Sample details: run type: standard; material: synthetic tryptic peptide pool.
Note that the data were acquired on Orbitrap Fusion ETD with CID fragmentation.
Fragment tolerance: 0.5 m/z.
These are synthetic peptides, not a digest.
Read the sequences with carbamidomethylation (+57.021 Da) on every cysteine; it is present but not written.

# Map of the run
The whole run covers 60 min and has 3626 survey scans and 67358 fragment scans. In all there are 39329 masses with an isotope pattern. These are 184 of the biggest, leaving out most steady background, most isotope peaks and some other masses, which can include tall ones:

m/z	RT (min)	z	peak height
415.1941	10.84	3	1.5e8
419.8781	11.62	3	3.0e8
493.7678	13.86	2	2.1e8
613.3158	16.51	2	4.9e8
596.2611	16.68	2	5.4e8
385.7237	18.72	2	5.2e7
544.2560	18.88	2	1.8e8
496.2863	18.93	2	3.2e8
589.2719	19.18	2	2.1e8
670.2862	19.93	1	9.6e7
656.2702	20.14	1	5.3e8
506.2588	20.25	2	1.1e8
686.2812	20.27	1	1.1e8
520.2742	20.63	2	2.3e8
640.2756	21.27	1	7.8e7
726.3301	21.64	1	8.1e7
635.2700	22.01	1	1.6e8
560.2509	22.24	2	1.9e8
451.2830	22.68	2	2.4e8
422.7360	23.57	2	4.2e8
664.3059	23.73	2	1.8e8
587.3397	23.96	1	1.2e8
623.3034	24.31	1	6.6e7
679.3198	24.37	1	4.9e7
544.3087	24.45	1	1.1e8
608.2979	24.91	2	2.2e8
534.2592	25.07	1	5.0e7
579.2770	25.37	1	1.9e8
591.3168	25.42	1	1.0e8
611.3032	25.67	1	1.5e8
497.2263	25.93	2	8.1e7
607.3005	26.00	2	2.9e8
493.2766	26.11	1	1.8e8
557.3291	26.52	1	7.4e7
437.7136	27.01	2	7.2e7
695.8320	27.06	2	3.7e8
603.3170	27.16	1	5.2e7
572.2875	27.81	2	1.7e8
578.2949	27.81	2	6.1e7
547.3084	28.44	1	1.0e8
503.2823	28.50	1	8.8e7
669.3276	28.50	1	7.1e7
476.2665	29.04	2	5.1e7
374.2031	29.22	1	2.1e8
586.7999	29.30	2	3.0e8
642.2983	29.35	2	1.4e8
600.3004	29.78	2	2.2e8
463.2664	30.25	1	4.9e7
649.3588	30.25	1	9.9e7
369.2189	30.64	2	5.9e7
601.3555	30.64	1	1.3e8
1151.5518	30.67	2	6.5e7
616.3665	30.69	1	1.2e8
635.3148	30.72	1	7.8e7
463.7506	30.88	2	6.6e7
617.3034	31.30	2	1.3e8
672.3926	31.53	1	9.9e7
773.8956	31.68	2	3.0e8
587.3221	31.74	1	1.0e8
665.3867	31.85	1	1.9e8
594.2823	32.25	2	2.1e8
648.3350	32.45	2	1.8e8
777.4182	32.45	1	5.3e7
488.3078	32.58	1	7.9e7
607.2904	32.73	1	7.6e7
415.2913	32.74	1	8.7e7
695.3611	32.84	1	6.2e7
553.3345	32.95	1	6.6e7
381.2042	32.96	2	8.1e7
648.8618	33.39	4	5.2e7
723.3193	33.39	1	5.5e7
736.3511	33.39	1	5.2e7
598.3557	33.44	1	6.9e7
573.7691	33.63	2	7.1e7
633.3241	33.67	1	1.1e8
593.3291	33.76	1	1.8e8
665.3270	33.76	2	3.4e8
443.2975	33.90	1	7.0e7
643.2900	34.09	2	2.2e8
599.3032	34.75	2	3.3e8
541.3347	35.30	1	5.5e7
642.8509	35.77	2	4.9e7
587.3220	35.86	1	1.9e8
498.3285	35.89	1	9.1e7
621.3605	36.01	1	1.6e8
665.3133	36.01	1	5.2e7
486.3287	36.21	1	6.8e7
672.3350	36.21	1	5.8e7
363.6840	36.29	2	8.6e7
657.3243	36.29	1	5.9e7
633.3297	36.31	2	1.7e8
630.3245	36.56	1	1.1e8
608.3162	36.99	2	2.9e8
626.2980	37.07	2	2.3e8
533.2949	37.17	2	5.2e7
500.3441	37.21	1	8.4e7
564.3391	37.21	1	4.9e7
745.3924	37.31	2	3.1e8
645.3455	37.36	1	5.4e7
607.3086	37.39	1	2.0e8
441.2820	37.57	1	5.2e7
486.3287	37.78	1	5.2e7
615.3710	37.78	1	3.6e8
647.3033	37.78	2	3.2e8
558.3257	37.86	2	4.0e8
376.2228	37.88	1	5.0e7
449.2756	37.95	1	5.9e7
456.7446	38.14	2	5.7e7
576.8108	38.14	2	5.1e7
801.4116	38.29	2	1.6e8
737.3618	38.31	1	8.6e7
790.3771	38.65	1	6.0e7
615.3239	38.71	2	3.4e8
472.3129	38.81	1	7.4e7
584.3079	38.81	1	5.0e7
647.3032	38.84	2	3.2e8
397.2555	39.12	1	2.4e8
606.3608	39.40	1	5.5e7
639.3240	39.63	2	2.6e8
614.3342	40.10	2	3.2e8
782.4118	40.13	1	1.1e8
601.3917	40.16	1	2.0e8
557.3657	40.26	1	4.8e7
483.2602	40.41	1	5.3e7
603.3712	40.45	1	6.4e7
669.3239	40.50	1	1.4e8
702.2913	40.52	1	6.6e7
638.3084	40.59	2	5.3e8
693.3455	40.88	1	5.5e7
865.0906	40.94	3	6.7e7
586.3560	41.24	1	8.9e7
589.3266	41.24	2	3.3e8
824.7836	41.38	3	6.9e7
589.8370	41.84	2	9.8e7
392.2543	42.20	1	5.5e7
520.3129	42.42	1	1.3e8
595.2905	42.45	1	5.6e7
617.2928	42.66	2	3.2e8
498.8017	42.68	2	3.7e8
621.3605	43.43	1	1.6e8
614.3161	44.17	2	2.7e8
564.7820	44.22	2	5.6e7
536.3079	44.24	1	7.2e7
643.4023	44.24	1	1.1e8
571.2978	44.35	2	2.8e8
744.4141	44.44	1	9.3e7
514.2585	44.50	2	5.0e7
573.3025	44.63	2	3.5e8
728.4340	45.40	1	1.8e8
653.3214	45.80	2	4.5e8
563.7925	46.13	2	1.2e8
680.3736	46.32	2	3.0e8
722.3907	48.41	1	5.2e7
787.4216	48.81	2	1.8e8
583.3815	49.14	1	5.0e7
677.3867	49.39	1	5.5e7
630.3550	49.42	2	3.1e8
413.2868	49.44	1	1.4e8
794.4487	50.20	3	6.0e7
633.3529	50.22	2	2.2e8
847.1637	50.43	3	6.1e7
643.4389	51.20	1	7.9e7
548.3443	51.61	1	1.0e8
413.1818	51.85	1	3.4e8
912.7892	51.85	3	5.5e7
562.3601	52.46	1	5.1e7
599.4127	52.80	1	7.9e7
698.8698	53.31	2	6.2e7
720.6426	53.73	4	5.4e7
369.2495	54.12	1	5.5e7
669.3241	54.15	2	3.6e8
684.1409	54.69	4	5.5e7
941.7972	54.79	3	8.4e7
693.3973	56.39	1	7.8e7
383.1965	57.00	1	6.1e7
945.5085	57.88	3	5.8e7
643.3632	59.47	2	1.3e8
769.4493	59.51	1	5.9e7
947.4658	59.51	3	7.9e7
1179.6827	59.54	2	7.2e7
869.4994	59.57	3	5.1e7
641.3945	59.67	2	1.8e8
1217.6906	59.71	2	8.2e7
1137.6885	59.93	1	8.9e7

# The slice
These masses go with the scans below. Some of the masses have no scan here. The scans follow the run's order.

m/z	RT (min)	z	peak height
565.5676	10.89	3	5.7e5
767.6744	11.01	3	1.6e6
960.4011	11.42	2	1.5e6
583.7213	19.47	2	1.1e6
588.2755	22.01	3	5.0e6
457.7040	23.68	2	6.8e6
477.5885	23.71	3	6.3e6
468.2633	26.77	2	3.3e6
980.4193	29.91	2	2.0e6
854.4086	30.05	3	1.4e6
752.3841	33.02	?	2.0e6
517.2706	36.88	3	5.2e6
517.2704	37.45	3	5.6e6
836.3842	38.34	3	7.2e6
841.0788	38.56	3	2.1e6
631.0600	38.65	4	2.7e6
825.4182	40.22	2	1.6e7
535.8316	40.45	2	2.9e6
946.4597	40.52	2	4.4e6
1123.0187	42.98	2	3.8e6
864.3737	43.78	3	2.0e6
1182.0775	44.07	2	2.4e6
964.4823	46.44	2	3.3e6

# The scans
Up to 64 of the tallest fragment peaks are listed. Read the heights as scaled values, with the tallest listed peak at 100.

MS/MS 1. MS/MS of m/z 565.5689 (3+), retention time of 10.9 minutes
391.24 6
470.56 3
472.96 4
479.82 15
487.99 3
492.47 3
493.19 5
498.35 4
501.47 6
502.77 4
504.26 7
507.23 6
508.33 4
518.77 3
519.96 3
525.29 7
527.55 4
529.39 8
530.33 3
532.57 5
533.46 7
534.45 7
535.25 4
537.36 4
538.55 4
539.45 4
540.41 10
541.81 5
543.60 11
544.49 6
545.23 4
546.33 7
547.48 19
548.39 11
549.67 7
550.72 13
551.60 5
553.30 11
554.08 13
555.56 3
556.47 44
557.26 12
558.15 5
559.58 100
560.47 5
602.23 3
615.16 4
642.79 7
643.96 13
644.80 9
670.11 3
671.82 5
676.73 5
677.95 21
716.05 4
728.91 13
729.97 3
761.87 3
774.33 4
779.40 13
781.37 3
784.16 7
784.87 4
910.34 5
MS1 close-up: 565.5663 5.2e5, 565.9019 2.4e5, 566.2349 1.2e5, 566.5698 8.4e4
Matched peaks:
493.19	y(4)
781.37	y(6) +CK
910.34	y(7) +E
728.91	y(12)^2+
779.40	y(13)^2+ +T
525.29	b(5)
559.58	precursor-H2O^3+
Sequence: HTGDNPYECKECGK (confident, 99%)

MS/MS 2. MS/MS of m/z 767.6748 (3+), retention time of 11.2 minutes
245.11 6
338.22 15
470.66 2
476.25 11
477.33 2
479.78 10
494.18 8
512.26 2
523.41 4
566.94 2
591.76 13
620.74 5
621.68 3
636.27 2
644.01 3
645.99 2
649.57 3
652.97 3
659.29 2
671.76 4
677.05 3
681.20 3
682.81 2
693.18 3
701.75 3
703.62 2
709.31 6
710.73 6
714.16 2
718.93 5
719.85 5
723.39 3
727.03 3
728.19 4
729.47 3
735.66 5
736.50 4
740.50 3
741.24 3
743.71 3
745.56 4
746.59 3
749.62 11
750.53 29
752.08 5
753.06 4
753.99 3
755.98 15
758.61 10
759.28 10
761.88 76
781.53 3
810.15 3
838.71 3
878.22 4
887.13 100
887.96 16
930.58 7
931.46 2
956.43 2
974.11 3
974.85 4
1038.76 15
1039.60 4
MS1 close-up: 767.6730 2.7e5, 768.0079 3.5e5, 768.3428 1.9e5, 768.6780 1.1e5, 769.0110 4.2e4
Matched peaks:
479.78	y(9)^2+
709.31	y(16)^2+
781.53	y(18)^2+ +GS
887.13	y(21)^2+ +PGG
591.76	y(21)^3+
930.58	y(22)^2+ +S
974.11	y(23)^2+ +S
1038.76	y(24)^2+ +E
749.62	b(19)^2+
338.22	b(3)-NH3 or y(6)^2+
761.88	precursor-H2O^3+
Sequence: QPESSPGGGSGGGGGSSPGEADTGRR (confident, 99%)

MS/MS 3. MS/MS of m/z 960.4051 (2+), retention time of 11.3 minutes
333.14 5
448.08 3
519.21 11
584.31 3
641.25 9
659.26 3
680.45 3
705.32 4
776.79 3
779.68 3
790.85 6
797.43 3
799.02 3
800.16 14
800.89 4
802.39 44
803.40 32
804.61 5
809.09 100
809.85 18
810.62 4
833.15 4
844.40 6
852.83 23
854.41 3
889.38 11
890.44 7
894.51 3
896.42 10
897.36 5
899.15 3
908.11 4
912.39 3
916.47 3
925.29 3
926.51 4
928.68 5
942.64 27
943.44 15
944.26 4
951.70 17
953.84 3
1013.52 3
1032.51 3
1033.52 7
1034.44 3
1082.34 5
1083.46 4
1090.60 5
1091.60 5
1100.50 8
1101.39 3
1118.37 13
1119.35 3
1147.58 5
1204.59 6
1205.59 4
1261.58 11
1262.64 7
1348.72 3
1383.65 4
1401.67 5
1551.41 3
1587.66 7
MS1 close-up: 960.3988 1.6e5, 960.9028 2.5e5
Matched peaks:
333.14	y(3) +TGR
519.21	y(5) +AD
705.32	y(7) +GE
802.39	y(8) +P
889.38	y(9) +S
1033.52	y(11) +GS
1147.58	y(13) +GG
1204.59	y(14) +G
1261.58	y(15) +G
1348.72	y(16) +S
809.09	y(20)^2+
852.83	y(21)^2+ +S
659.26	b(8)
1118.37	b(15)
1401.67	b(18) +PGE
1587.66	b(20) +AD
800.16	y(20)-H2O^2+
641.25	b(8)-H2O
926.51	b(13)-H2O
1013.52	b(14)-H2O
1100.50	b(15)-H2O
1383.65	b(18)-H2O
916.47	a(13)
951.70	precursor-H2O^2+
890.44	y(9) isotope
1034.44	y(11) isotope
1101.39	b(15)-H2O isotope
1119.35	b(15) isotope
1205.59	y(14) isotope
1262.64	y(15) isotope
Sequence: ESSPGGGSGGGGGSSPGEADTGR (confident, 99%)

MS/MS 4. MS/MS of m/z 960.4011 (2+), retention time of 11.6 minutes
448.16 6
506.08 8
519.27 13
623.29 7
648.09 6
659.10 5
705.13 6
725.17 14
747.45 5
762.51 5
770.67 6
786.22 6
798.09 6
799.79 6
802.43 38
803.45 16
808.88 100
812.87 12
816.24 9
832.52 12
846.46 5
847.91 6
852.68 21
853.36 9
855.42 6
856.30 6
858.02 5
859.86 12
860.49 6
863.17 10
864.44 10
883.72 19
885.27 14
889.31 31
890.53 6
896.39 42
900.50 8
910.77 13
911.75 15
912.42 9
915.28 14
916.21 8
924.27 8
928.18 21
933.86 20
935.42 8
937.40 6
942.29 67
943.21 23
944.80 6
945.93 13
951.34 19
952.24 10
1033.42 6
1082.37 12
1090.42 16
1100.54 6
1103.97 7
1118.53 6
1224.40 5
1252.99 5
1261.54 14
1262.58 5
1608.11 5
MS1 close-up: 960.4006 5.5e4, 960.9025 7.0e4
Same precursor as scan 3 and at about the same time. Shared peaks include that scan's y(5), y(7), y(8), y(9), y(11), y(15), y(20)^2+ and y(21)^2+.
Matched peaks:
448.16	y(4)
519.27	y(5) +A
705.13	y(7) +GE
802.43	y(8) +P
889.31	y(9) +S
1033.42	y(11) +GS
1090.42	y(12) +G
1261.54	y(15) +GGG
808.88	y(20)^2+
852.68	y(21)^2+ +S
659.10	b(8)
1118.53	b(15)
1100.54	b(15)-H2O
951.34	precursor-H2O^2+
803.45	y(8) isotope
1262.58	y(15) isotope
Sequence: ESSPGGGSGGGGGSSPGEADTGR (confident, 99%)

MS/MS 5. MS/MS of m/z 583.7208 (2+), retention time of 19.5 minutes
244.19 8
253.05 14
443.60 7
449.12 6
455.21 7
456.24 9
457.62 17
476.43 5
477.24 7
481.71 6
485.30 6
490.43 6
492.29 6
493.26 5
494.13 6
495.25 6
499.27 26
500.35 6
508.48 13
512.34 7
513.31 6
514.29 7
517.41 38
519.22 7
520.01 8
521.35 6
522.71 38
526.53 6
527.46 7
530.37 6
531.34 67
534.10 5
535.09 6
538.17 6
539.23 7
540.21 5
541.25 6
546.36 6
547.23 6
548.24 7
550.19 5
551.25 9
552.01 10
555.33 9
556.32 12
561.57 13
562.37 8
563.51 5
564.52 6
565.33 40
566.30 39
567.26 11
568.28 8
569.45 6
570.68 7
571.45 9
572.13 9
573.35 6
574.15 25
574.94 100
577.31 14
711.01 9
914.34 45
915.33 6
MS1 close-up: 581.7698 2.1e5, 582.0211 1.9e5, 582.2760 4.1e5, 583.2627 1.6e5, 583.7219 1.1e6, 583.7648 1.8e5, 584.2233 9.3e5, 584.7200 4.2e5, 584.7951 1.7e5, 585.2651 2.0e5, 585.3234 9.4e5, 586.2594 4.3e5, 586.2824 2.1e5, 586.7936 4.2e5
Matched peaks: -
Sequence: unassigned

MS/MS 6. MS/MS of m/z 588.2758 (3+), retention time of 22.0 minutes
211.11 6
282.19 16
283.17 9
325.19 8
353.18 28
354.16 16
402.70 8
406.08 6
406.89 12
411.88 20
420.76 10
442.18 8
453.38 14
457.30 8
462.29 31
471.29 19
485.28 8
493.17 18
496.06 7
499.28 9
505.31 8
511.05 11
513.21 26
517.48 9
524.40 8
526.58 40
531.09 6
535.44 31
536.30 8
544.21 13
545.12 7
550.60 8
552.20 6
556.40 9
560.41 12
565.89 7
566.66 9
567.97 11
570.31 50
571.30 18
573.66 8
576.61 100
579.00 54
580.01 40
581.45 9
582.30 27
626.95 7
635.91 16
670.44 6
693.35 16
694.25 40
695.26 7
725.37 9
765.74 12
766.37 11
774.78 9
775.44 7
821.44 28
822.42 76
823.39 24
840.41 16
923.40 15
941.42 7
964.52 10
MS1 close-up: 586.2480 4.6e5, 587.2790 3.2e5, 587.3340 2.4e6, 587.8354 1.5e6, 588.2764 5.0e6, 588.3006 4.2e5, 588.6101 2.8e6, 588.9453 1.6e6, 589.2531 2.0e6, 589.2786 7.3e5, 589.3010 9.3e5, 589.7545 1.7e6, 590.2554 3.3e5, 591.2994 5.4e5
Matched peaks:
406.08	y(3) +YSH
493.17	y(4) +S
694.25	y(6) +NS
923.40	y(8) +TQ
462.29	y(8)^2+
774.78	y(14)^2+
693.35	b(7)
840.41	b(8) +F
420.76	b(8)^2+
941.42	b(9) +T
471.29	b(9)^2+
535.44	b(10)^2+ +Q
635.91	b(12)^2+ +NS
626.95	b(12)-H2O^2+
670.44	b(13)-H2O^2+
411.88	b(8)-H2O^2+ or y(7)^2+
582.30	precursor-H2O^3+
695.26	y(6) isotope
Sequence: TIGHGQVFTQNSSYSH (confident, 99%)

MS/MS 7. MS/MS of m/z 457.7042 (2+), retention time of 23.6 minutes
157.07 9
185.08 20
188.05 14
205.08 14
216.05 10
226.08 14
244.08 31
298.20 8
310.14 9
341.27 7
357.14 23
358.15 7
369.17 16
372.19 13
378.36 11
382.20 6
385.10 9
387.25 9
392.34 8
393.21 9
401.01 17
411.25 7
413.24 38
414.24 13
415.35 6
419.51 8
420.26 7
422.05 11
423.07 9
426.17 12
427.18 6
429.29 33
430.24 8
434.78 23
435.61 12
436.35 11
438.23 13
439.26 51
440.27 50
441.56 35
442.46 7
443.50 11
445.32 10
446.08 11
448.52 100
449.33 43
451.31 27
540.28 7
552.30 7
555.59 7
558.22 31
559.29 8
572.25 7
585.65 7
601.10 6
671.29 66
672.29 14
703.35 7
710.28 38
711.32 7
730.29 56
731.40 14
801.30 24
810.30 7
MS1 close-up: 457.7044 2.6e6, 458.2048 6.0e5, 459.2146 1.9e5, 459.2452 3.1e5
Matched peaks:
205.08	y(1) +W
558.22	y(4) +HSE
730.29	y(6) +GD
801.30	y(7) +A
185.08	b(2) +IA
357.14	b(4) +GD
710.28	b(7) +HSE
540.28	y(4)-H2O
157.07	a(2)
448.52	precursor-H2O^2+
358.15	b(4) isotope
559.29	y(4) isotope
711.32	b(7) isotope
731.40	y(6) isotope
Sequence: IAGDHSEW (confident, 98%)

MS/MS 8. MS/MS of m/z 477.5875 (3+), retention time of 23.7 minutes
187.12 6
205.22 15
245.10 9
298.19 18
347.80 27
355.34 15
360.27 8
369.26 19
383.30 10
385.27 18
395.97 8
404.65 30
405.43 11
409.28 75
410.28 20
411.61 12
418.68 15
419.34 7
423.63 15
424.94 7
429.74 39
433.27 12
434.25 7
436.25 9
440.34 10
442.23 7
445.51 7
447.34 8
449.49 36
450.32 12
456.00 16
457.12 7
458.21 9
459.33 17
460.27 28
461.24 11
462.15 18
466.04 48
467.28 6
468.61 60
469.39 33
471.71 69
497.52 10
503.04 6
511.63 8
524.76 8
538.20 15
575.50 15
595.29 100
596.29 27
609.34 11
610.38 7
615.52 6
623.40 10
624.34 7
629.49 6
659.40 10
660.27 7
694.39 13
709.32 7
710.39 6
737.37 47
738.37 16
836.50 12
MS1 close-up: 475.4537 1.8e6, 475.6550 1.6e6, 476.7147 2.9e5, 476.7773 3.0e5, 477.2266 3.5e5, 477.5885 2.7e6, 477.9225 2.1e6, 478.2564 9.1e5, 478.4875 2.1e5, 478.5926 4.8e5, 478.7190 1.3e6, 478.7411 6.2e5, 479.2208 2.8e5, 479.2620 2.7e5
Matched peaks:
409.28	y(3) +PHR
205.22	y(3)^2+
538.20	y(4) +E
595.29	y(5) +G
298.19	y(5)^2+
694.39	y(6) +V
347.80	y(6)^2+
411.61	y(8)^2+ +GA
468.61	y(9)^2+ +L
524.76	y(10)^2+ +L
575.50	y(11)^2+ +T
429.74	y(12)^3+ +H
609.34	b(6)
737.37	b(8) +GA
369.26	b(8)^2+
836.50	b(9) +V
418.68	b(9)^2+
447.34	b(10)^2+ +G
511.63	b(11)^2+ +E
360.27	b(8)-H2O^2+
383.30	y(7)^2+ or b(4)
471.71	precursor-H2O^3+
410.28	y(3) isotope
596.29	y(5) isotope
738.37	b(8) isotope
Sequence: GSHTLLGAVGEPHR (confident, 99%)

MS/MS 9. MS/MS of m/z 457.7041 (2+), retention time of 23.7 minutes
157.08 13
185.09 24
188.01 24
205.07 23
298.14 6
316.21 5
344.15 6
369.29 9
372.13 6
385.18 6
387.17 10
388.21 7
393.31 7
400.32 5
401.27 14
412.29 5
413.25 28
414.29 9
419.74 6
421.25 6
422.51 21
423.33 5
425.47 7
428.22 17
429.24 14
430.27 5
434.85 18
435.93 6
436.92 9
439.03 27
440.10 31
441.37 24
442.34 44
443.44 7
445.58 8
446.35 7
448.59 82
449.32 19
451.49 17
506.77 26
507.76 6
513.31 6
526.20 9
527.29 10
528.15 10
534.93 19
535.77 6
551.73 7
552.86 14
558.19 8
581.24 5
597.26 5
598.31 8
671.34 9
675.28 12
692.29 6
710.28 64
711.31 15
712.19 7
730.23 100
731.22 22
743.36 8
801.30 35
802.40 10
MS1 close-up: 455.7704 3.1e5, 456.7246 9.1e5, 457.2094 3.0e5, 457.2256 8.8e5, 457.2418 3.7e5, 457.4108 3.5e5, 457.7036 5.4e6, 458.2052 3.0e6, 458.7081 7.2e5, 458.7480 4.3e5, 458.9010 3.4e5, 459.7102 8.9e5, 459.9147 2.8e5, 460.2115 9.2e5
The same precursor as scan 7 and at about the same time. Shared peaks include that scan's b(2), b(7), y(1), y(4), y(6) and y(7).
Matched peaks:
205.07	y(1) +W
421.25	y(3) +SE
558.19	y(4) +H
730.23	y(6) +GD
801.30	y(7) +A
401.27	y(7)^2+
185.09	b(2) +IA
581.24	b(6)
710.28	b(7) +E
692.29	b(7)-H2O
157.08	a(2)
448.59	precursor-H2O^2+
711.31	b(7) isotope
731.22	y(6) isotope
802.40	y(7) isotope
Sequence: IAGDHSEW (confident, 99%)

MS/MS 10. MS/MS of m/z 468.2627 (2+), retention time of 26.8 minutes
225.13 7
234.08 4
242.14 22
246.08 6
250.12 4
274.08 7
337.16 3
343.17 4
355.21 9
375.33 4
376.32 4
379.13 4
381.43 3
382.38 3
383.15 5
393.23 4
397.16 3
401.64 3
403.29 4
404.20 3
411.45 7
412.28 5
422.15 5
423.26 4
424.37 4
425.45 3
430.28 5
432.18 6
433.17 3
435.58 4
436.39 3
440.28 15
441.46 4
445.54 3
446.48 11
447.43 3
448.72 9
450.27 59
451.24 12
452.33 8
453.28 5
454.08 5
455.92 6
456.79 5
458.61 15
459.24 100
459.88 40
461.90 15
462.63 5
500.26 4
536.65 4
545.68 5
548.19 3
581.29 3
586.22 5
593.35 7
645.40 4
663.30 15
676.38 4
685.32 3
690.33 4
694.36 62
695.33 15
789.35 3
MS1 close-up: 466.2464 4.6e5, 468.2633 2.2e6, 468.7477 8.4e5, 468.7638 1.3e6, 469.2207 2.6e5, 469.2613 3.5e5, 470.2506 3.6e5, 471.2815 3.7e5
Matched peaks:
246.08	y(2) +VK
375.33	y(3) +E
593.35	y(5) +FA
694.36	y(6) +T
242.14	b(2) +LQ
343.17	b(3) +T
690.33	b(6) +FAE
789.35	b(7) +V
676.38	y(6)-H2O
225.13	b(2)-NH3
459.24	precursor-H2O^2+
695.33	y(6) isotope
Sequence: LQTFAEVK (confident, 99%)

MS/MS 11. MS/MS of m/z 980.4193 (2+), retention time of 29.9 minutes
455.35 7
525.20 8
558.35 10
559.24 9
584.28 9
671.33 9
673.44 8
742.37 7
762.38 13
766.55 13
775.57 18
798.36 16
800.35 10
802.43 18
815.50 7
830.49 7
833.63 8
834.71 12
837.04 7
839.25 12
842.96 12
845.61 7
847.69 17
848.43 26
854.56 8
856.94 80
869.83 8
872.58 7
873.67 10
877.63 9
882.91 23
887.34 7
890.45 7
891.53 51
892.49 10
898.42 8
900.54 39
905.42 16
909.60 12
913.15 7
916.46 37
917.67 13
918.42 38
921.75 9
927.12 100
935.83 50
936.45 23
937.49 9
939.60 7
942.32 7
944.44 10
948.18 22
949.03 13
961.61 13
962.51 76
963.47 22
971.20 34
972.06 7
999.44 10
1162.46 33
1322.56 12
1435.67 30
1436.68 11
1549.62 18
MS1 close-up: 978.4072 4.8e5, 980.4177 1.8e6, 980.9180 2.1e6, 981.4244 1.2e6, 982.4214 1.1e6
Matched peaks:
525.20	y(5)
798.36	y(7) +CL
961.61	y(8) +Y
898.42	b(8)
999.44	b(9) +T
1162.46	b(10) +Y
1322.56	b(11) +C
1435.67	b(12) +L
1549.62	b(13) +N
775.57	b(13)^2+
856.94	b(14)^2+ +Y
900.54	b(15)^2+ +S
935.83	b(16)^2+ +A
944.44	y(8)-NH3
742.37	a(7)
971.20	precursor-H2O^2+
1436.68	b(12) isotope
Sequence: GSLCQSHQTYCLNYSAA (confident, 99%)

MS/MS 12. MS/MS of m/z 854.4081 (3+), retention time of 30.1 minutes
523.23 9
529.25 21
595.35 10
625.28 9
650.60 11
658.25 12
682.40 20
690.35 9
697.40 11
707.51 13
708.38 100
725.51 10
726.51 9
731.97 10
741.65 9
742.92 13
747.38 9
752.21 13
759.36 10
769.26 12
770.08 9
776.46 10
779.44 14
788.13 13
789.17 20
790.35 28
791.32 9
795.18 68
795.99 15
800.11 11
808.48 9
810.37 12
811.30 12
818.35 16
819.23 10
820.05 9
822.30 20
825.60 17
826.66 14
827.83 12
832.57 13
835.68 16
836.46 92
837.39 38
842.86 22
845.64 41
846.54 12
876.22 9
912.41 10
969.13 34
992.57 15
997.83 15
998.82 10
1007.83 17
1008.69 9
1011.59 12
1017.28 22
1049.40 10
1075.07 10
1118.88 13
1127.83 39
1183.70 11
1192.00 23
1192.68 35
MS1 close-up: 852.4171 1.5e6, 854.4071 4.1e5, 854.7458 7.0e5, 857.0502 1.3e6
Matched peaks:
625.28	y(5)
912.41	y(8) +TGE
1049.40	y(9) +H
992.57	y(18)^2+
707.51	b(13)^2+
876.22	b(16)^2+ +VHT
969.13	b(18)^2+ +GE
997.83	b(19)^2+ +G
1127.83	b(21)^2+ +PY
1192.00	b(22)^2+ +E
795.18	b(22)^3+
825.60	b(15)^2+ or y(22)^3+
Sequence: SFSQKGSLISHQLVHTGEGPYEC (confident, 99%)

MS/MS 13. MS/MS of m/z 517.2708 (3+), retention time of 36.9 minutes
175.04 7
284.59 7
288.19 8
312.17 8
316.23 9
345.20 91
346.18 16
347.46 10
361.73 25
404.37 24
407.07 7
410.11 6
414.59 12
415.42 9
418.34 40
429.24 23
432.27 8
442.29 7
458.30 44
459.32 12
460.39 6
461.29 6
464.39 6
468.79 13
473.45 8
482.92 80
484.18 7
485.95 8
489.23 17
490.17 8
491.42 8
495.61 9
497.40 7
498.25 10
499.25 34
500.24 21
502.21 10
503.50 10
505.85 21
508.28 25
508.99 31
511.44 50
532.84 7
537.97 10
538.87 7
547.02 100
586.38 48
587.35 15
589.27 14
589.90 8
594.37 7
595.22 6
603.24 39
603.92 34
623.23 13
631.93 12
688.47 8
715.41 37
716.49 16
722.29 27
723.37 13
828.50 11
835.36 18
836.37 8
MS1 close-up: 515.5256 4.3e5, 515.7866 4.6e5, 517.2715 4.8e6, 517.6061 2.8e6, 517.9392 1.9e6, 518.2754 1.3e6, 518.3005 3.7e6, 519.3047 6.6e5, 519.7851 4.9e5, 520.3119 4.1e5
Matched peaks:
175.04	y(1) +R
288.19	y(2) +L
345.20	y(3) +G
458.30	y(4) +L
586.38	y(5) +Q
715.41	y(6) +E
828.50	y(7) +L
414.59	y(7)^2+
464.39	y(8)^2+ +V
407.07	b(4)
623.23	b(6) +SE
312.17	b(6)^2+
722.29	b(7) +V
361.73	b(7)^2+
835.36	b(8) +L
418.34	b(8)^2+
482.92	b(9)^2+ +E
547.02	b(10)^2+ +Q
603.24	b(11)^2+ +L
688.47	b(13)^2+ +GL
537.97	b(10)-H2O^2+
594.37	b(11)-H2O^2+
631.93	b(12)^2+ or y(11)-H2O^2+
511.44	precursor-H2O^3+
459.32	y(4) isotope
587.35	y(5) isotope
716.49	y(6) isotope
723.37	b(7) isotope
836.37	b(8) isotope
Sequence: PGDHSEVLEQLGLR (confident, 99%)

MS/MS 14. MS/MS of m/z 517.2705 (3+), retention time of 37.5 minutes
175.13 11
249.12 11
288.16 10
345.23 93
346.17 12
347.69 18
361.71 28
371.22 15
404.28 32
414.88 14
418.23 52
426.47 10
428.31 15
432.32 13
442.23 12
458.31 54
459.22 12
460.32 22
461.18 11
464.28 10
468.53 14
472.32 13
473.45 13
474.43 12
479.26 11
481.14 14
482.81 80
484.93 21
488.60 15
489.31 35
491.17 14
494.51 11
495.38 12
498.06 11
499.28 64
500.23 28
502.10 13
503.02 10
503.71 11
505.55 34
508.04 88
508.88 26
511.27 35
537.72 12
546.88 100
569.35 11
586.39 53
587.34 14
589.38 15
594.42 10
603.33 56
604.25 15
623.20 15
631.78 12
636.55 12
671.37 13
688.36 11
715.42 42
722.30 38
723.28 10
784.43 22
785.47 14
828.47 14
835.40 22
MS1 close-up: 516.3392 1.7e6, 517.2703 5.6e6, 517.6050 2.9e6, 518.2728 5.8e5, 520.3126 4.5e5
Same precursor as scan 13. The peaks in common include scan 13's y(2), y(3), y(4), y(5), y(6), y(7), y(7)^2+ and y(8)^2+.
Matched peaks:
175.13	y(1) +R
288.16	y(2) +L
345.23	y(3) +G
458.31	y(4) +L
586.39	y(5) +Q
715.42	y(6) +E
828.47	y(7) +L
414.88	y(7)^2+
464.28	y(8)^2+ +V
623.20	b(6)
722.30	b(7) +V
361.71	b(7)^2+
835.40	b(8) +L
418.23	b(8)^2+
482.81	b(9)^2+ +E
546.88	b(10)^2+ +Q
603.33	b(11)^2+ +L
631.78	b(12)^2+ +G
688.36	b(13)^2+ +L
569.35	y(5)-NH3
511.27	precursor-H2O^3+
459.22	y(4) isotope
587.34	y(5) isotope
723.28	b(7) isotope
Sequence: PGDHSEVLEQLGLR (confident, 99%)

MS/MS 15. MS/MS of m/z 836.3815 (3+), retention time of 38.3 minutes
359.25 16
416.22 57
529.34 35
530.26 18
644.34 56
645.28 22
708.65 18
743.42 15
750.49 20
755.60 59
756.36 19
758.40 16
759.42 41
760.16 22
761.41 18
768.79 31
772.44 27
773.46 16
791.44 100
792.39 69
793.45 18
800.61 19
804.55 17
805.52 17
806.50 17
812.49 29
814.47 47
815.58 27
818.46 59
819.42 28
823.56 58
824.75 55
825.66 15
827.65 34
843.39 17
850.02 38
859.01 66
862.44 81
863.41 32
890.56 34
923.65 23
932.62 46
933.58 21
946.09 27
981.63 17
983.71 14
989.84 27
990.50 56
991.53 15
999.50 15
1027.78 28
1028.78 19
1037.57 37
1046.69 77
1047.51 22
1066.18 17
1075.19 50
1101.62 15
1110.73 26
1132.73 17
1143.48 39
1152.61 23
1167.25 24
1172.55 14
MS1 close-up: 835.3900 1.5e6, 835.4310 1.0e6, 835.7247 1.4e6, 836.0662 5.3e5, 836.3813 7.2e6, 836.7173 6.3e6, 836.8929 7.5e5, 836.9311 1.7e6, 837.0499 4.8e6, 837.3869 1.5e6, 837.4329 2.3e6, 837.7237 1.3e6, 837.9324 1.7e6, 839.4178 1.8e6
Matched peaks:
359.25	y(3) +ALR
416.22	y(4) +G
529.34	y(5) +I
644.34	y(6) +D
791.44	y(7) +F
862.44	y(8) +A
990.50	y(9) +Q
761.41	y(14)^2+
818.46	y(16)^2+ +GG
743.42	b(6)
1172.55	b(11)
708.65	b(13)^2+ +ED
759.42	b(14)^2+ +T
823.56	b(15)^2+ +Q
859.01	b(16)^2+ +A
932.62	b(17)^2+ +F
989.84	b(18)^2+ +D
1046.69	b(19)^2+ +I
1075.19	b(20)^2+ +G
1110.73	b(21)^2+ +A
1167.25	b(22)^2+ +L
750.49	b(14)-H2O^2+
814.47	b(15)-H2O^2+
1037.57	b(19)-H2O^2+
1101.62	b(21)-H2O^2+
645.28	y(6) isotope
863.41	y(8) isotope
991.53	y(9) isotope
Sequence: VIHYDDEGGGEEDTQAFDIGALR (confident, 99%)

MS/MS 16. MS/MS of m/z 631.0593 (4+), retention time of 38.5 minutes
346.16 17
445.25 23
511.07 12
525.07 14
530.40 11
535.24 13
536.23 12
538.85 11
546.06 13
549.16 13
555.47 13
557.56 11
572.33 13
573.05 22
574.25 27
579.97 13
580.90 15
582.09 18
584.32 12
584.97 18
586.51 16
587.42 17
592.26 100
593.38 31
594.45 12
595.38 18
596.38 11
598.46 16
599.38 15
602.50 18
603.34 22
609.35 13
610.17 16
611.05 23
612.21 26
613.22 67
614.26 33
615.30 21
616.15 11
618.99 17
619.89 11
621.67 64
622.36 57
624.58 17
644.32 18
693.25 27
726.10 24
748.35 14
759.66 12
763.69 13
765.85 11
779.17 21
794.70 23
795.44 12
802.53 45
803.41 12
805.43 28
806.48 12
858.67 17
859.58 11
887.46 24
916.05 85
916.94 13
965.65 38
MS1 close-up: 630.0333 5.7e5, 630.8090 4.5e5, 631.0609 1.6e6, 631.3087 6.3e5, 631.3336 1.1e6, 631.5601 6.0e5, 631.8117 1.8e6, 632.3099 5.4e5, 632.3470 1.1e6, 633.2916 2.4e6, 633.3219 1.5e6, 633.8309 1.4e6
Matched peaks:
346.16	y(3) +NGR
445.25	y(4) +V
592.26	y(5) +F
748.35	y(7) +GV
805.43	y(8) +G
603.34	b(12)^2+
802.53	b(16)^2+
887.46	b(18)^2+ +LG
916.05	b(19)^2+ +G
965.65	b(20)^2+ +V
593.38	y(5) isotope
806.48	y(8) isotope
Sequence: ADPFSAMHPGHGGVNQLGGVFVNGR (confident, 99%)

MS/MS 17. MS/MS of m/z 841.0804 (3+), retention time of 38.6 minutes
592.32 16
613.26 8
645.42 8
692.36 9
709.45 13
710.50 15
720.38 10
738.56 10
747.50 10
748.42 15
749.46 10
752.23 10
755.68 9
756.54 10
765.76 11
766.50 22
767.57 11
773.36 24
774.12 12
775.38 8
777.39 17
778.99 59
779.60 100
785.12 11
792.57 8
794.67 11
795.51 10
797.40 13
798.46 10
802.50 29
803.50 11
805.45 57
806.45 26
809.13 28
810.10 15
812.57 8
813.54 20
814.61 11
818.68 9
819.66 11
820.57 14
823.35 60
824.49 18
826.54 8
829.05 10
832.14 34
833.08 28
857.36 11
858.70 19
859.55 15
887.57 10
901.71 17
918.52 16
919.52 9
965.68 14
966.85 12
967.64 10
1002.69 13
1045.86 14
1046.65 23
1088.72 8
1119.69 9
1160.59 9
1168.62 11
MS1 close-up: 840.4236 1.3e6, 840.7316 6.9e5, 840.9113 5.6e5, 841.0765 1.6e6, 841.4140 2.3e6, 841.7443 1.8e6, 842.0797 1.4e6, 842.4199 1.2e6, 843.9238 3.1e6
Same neutral mass as scan 16, in a different charge state and at about the same time. Shared peaks include scan 16's b(16)^2+, b(18)^2+, b(20)^2+, y(5), y(7) and y(8).
Matched peaks:
592.32	y(5)
748.42	y(7) +GV
805.45	y(8) +G
918.52	y(9) +L
1046.65	y(10) +Q
1160.59	y(11) +N
901.71	y(18)^2+
1002.69	y(20)^2+ +AM
1119.69	y(22)^2+ +FS
778.99	y(23)^3+ +P
720.38	b(7)
857.36	b(8) +H
738.56	b(15)^2+
802.50	b(16)^2+ +Q
887.57	b(18)^2+ +LG
965.68	b(20)^2+ +GV
1088.72	b(22)^2+ +FV
806.45	y(8) isotope
919.52	y(9) isotope
Sequence: ADPFSAMHPGHGGVNQLGGVFVNGR (confident, 99%)

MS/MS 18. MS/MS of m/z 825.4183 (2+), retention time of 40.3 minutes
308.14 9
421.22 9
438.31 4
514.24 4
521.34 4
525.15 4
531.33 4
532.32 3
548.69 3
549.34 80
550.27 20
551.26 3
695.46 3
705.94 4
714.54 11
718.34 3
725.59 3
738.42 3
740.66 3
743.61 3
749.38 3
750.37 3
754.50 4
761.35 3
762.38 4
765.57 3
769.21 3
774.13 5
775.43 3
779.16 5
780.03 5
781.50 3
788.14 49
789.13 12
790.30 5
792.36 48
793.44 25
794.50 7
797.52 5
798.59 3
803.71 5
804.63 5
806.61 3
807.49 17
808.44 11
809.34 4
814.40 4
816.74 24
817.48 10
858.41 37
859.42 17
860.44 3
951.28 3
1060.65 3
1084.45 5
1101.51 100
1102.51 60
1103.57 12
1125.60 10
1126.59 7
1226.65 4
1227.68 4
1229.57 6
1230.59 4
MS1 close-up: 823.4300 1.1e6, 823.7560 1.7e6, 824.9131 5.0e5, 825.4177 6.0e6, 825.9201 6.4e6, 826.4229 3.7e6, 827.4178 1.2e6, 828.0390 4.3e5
Matched peaks:
525.15	y(5)
695.46	y(7) +GL
792.36	y(8) +P
1101.51	y(11) +PPD
1229.57	y(12) +Q
308.14	b(3) +GHL
421.22	b(4) +L
549.34	b(5) +Q
858.41	b(8) +PPD
1125.60	b(11) +PGL
1226.65	b(12) +T
714.54	b(14)^2+ +SN
775.43	y(8)-NH3
1084.45	y(11)-NH3
531.33	b(5)-H2O
521.34	a(5)
788.14	b(15)^2+ or y(15)-H2O^2+
816.74	precursor-H2O^2+
550.27	b(5) isotope
793.44	y(8) isotope
859.42	b(8) isotope
1102.51	y(11) isotope
1126.59	b(11) isotope
1227.68	b(12) isotope
1230.59	y(12) isotope
Sequence: GHLLQPPDPGLTSNFG (confident, 99%)

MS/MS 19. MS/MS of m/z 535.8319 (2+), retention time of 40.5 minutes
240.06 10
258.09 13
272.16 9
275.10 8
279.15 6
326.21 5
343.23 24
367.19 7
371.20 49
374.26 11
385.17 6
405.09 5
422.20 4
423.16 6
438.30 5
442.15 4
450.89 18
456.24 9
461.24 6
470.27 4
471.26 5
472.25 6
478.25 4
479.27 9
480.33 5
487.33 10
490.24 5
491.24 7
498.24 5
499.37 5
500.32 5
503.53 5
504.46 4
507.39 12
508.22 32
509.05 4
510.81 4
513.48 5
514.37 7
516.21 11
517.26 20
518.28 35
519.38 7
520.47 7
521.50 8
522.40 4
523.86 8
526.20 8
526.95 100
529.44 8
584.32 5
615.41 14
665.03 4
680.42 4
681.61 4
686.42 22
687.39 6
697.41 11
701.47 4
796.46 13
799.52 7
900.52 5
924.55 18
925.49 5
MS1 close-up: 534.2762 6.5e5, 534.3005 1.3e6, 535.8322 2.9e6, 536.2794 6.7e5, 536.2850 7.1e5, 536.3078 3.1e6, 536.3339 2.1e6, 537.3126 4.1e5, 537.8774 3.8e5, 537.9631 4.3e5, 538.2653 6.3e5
Matched peaks:
275.10	y(2) +QK
374.26	y(3) +V
487.33	y(4) +L
615.41	y(5) +Q
686.42	y(6) +A
799.52	y(7) +L
900.52	y(8) +T
450.89	y(8)^2+
507.39	y(9)^2+ +L
272.16	b(3) +GLT
385.17	b(4) +L
456.24	b(5) +A
584.32	b(6) +Q
697.41	b(7) +L
796.46	b(8) +V
924.55	b(9) +Q
258.09	y(2)-NH3
470.27	y(4)-NH3
367.19	b(4)-H2O
438.30	b(5)-H2O
680.42	b(7)-NH3
526.95	precursor-H2O^2+
687.39	y(6) isotope
925.49	b(9) isotope
Sequence: GLTLAQLVQK (confident, 99%)

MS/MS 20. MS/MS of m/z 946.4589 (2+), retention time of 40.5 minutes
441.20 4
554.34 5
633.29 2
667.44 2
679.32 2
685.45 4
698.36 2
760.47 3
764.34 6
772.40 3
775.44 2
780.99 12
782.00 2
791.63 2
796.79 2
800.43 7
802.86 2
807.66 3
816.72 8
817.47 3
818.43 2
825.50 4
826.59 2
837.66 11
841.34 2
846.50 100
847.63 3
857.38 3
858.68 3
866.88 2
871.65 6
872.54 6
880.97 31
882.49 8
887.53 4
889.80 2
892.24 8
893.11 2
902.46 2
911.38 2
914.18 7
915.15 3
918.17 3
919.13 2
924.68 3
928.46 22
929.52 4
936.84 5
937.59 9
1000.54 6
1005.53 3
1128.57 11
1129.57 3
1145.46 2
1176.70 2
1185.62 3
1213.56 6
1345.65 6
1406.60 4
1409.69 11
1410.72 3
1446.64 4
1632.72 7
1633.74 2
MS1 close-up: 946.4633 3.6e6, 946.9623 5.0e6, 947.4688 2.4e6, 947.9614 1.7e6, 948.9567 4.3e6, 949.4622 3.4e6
Matched peaks:
764.34	y(6)
892.24	y(7) +Q
1005.53	y(8) +L
1213.56	y(10) +HA
1409.69	y(12) +PV
846.50	y(15)^2+ +PGQ
679.32	b(7)
887.53	b(9) +HA
1000.54	b(10) +L
1128.57	b(11) +Q
1185.62	b(12) +G
1345.65	b(13) +C
1446.64	b(14) +T
1632.72	b(15) +W
816.72	b(15)^2+
880.97	b(16)^2+ +Q
837.66	y(15)-H2O^2+
937.59	precursor-H2O^2+
893.11	y(7) isotope
1129.57	b(11) isotope
1410.72	y(12) isotope
1633.74	b(15) isotope
Sequence: AEPGQPVHALQGCTWQL (confident, 99%)

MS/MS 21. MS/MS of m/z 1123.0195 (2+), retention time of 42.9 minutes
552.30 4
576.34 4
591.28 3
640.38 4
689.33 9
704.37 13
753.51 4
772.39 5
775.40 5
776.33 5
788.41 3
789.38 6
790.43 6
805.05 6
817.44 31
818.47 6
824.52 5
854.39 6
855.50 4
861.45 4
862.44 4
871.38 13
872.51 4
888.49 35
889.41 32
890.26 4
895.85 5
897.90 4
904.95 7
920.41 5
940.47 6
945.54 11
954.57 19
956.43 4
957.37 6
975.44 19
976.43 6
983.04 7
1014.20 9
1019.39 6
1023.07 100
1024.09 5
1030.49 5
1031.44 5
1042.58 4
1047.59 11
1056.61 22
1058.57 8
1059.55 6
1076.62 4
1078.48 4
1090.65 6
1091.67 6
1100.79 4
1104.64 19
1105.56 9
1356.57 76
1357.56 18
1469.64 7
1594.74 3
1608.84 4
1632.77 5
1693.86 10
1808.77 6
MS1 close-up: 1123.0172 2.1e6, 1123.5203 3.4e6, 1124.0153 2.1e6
Matched peaks:
552.30	y(5)
1356.57	y(12)
1469.64	y(13) +I
1632.77	y(14) +Y
1023.07	y(18)^2+
776.33	b(7)
1594.74	b(14)
1693.86	b(15) +V
1808.77	b(16) +D
954.57	b(17)^2+ +V
1056.61	b(19)^2+ +GF
871.38	b(8)-H2O
945.54	b(17)-H2O^2+
1047.59	b(19)-H2O^2+
861.45	a(8)
1014.20	y(18)-H2O^2+ or y(9)-NH3
872.51	b(8)-H2O isotope
1357.56	y(12) isotope
Sequence: VTPEGEYIPLDHQDVDVGFD (confident, 99%)

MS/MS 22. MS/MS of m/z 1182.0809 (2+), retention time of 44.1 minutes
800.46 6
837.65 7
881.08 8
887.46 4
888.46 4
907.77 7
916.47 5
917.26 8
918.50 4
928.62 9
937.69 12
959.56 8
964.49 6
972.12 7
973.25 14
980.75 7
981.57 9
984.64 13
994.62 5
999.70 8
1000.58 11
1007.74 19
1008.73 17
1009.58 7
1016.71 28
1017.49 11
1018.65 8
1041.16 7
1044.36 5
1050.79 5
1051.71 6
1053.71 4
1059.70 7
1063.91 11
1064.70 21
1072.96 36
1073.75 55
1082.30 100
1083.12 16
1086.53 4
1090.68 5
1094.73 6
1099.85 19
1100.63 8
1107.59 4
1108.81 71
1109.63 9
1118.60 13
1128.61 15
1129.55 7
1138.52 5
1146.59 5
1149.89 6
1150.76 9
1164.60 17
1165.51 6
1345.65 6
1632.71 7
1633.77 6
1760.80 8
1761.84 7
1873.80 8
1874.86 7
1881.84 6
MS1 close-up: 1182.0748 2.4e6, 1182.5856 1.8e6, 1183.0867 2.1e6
Relative to scan 20, this peptide measures about 471.24 Da heavier. Recurring here: scan 20's b(9), b(10), b(11), b(15) and b(16)^2+. Shifted by that mass, divided by the ion's charge: that scan's y(15)^2+ to 1082.30 (y(20)^2+ here).
Matched peaks:
1082.30	y(20)^2+
1146.59	y(21)^2+ +E
887.46	b(9)
1000.58	b(10) +L
1128.61	b(11) +Q
1632.71	b(15)
1760.80	b(16) +Q
881.08	b(16)^2+
1873.80	b(17) +L
937.69	b(17)^2+
1016.71	b(19)^2+ +SA
1108.81	b(21)^2+ +LA
1072.96	b(20)^2+ or y(20)-H2O^2+
1129.55	b(11) isotope
1633.77	b(15) isotope
1761.84	b(16) isotope
1874.86	b(17) isotope
Sequence: AEPGQPVHALQGCTWQLSALAE (confident, 99%)

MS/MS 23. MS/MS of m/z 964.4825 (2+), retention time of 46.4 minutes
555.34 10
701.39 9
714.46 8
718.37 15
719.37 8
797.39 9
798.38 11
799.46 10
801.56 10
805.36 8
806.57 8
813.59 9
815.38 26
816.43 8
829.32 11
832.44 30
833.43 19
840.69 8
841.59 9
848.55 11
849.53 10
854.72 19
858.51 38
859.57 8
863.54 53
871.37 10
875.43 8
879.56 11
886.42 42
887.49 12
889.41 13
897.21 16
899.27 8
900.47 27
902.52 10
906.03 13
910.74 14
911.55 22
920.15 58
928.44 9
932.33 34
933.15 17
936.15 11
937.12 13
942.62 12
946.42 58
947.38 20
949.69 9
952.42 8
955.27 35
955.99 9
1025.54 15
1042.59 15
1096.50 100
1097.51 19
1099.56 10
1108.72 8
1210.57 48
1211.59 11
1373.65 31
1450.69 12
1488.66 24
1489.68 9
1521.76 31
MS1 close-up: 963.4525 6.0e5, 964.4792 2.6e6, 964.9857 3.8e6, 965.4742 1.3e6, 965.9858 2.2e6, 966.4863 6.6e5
Matched peaks:
714.46	y(7)
829.32	y(8) +D
886.42	y(9) +G
1096.50	y(11) +PL
1210.57	y(12) +N
1373.65	y(13) +Y
1488.66	y(14) +D
801.56	y(15)^2+ +L
858.51	y(16)^2+ +N
555.34	b(5)
718.37	b(6) +Y
832.44	b(7) +N
1042.59	b(9) +PL
1099.56	b(10) +G
1450.69	b(13) +DHV
1521.76	b(14) +A
863.54	b(16)^2+ +GM[Oxidation]
920.15	b(17)^2+ +L
701.39	b(6)-NH3
815.38	b(7)-NH3
1025.54	b(9)-NH3
955.27	precursor-H2O^2+
719.37	b(6) isotope
816.43	b(7)-NH3 isotope
833.43	b(7) isotope
887.49	y(9) isotope
1097.51	y(11) isotope
1211.59	y(12) isotope
1489.68	y(14) isotope
Sequence: VLNLDYNPLGDHVAGM[Oxidation]LA (confident, 99%)

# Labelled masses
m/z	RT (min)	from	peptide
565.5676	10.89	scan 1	HTGDNPYECKECGK
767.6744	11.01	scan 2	QPESSPGGGSGGGGGSSPGEADTGRR
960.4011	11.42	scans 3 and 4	ESSPGGGSGGGGGSSPGEADTGR
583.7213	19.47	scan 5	unknown
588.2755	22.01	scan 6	TIGHGQVFTQNSSYSH
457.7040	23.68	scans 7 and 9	IAGDHSEW
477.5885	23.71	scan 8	GSHTLLGAVGEPHR
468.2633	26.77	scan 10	LQTFAEVK
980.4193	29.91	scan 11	GSLCQSHQTYCLNYSAA
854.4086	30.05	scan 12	SFSQKGSLISHQLVHTGEGPYEC
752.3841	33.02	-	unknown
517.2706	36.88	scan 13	PGDHSEVLEQLGLR
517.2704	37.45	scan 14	PGDHSEVLEQLGLR
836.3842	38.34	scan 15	VIHYDDEGGGEEDTQAFDIGALR
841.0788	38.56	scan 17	ADPFSAMHPGHGGVNQLGGVFVNGR
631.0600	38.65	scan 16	ADPFSAMHPGHGGVNQLGGVFVNGR
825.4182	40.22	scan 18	GHLLQPPDPGLTSNFG
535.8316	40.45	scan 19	GLTLAQLVQK
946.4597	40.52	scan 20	AEPGQPVHALQGCTWQL
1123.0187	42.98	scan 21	VTPEGEYIPLDHQDVDVGFD
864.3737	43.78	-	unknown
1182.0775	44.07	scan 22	AEPGQPVHALQGCTWQLSALAE
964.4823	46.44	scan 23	VLNLDYNPLGDHVAGM[Oxidation]LA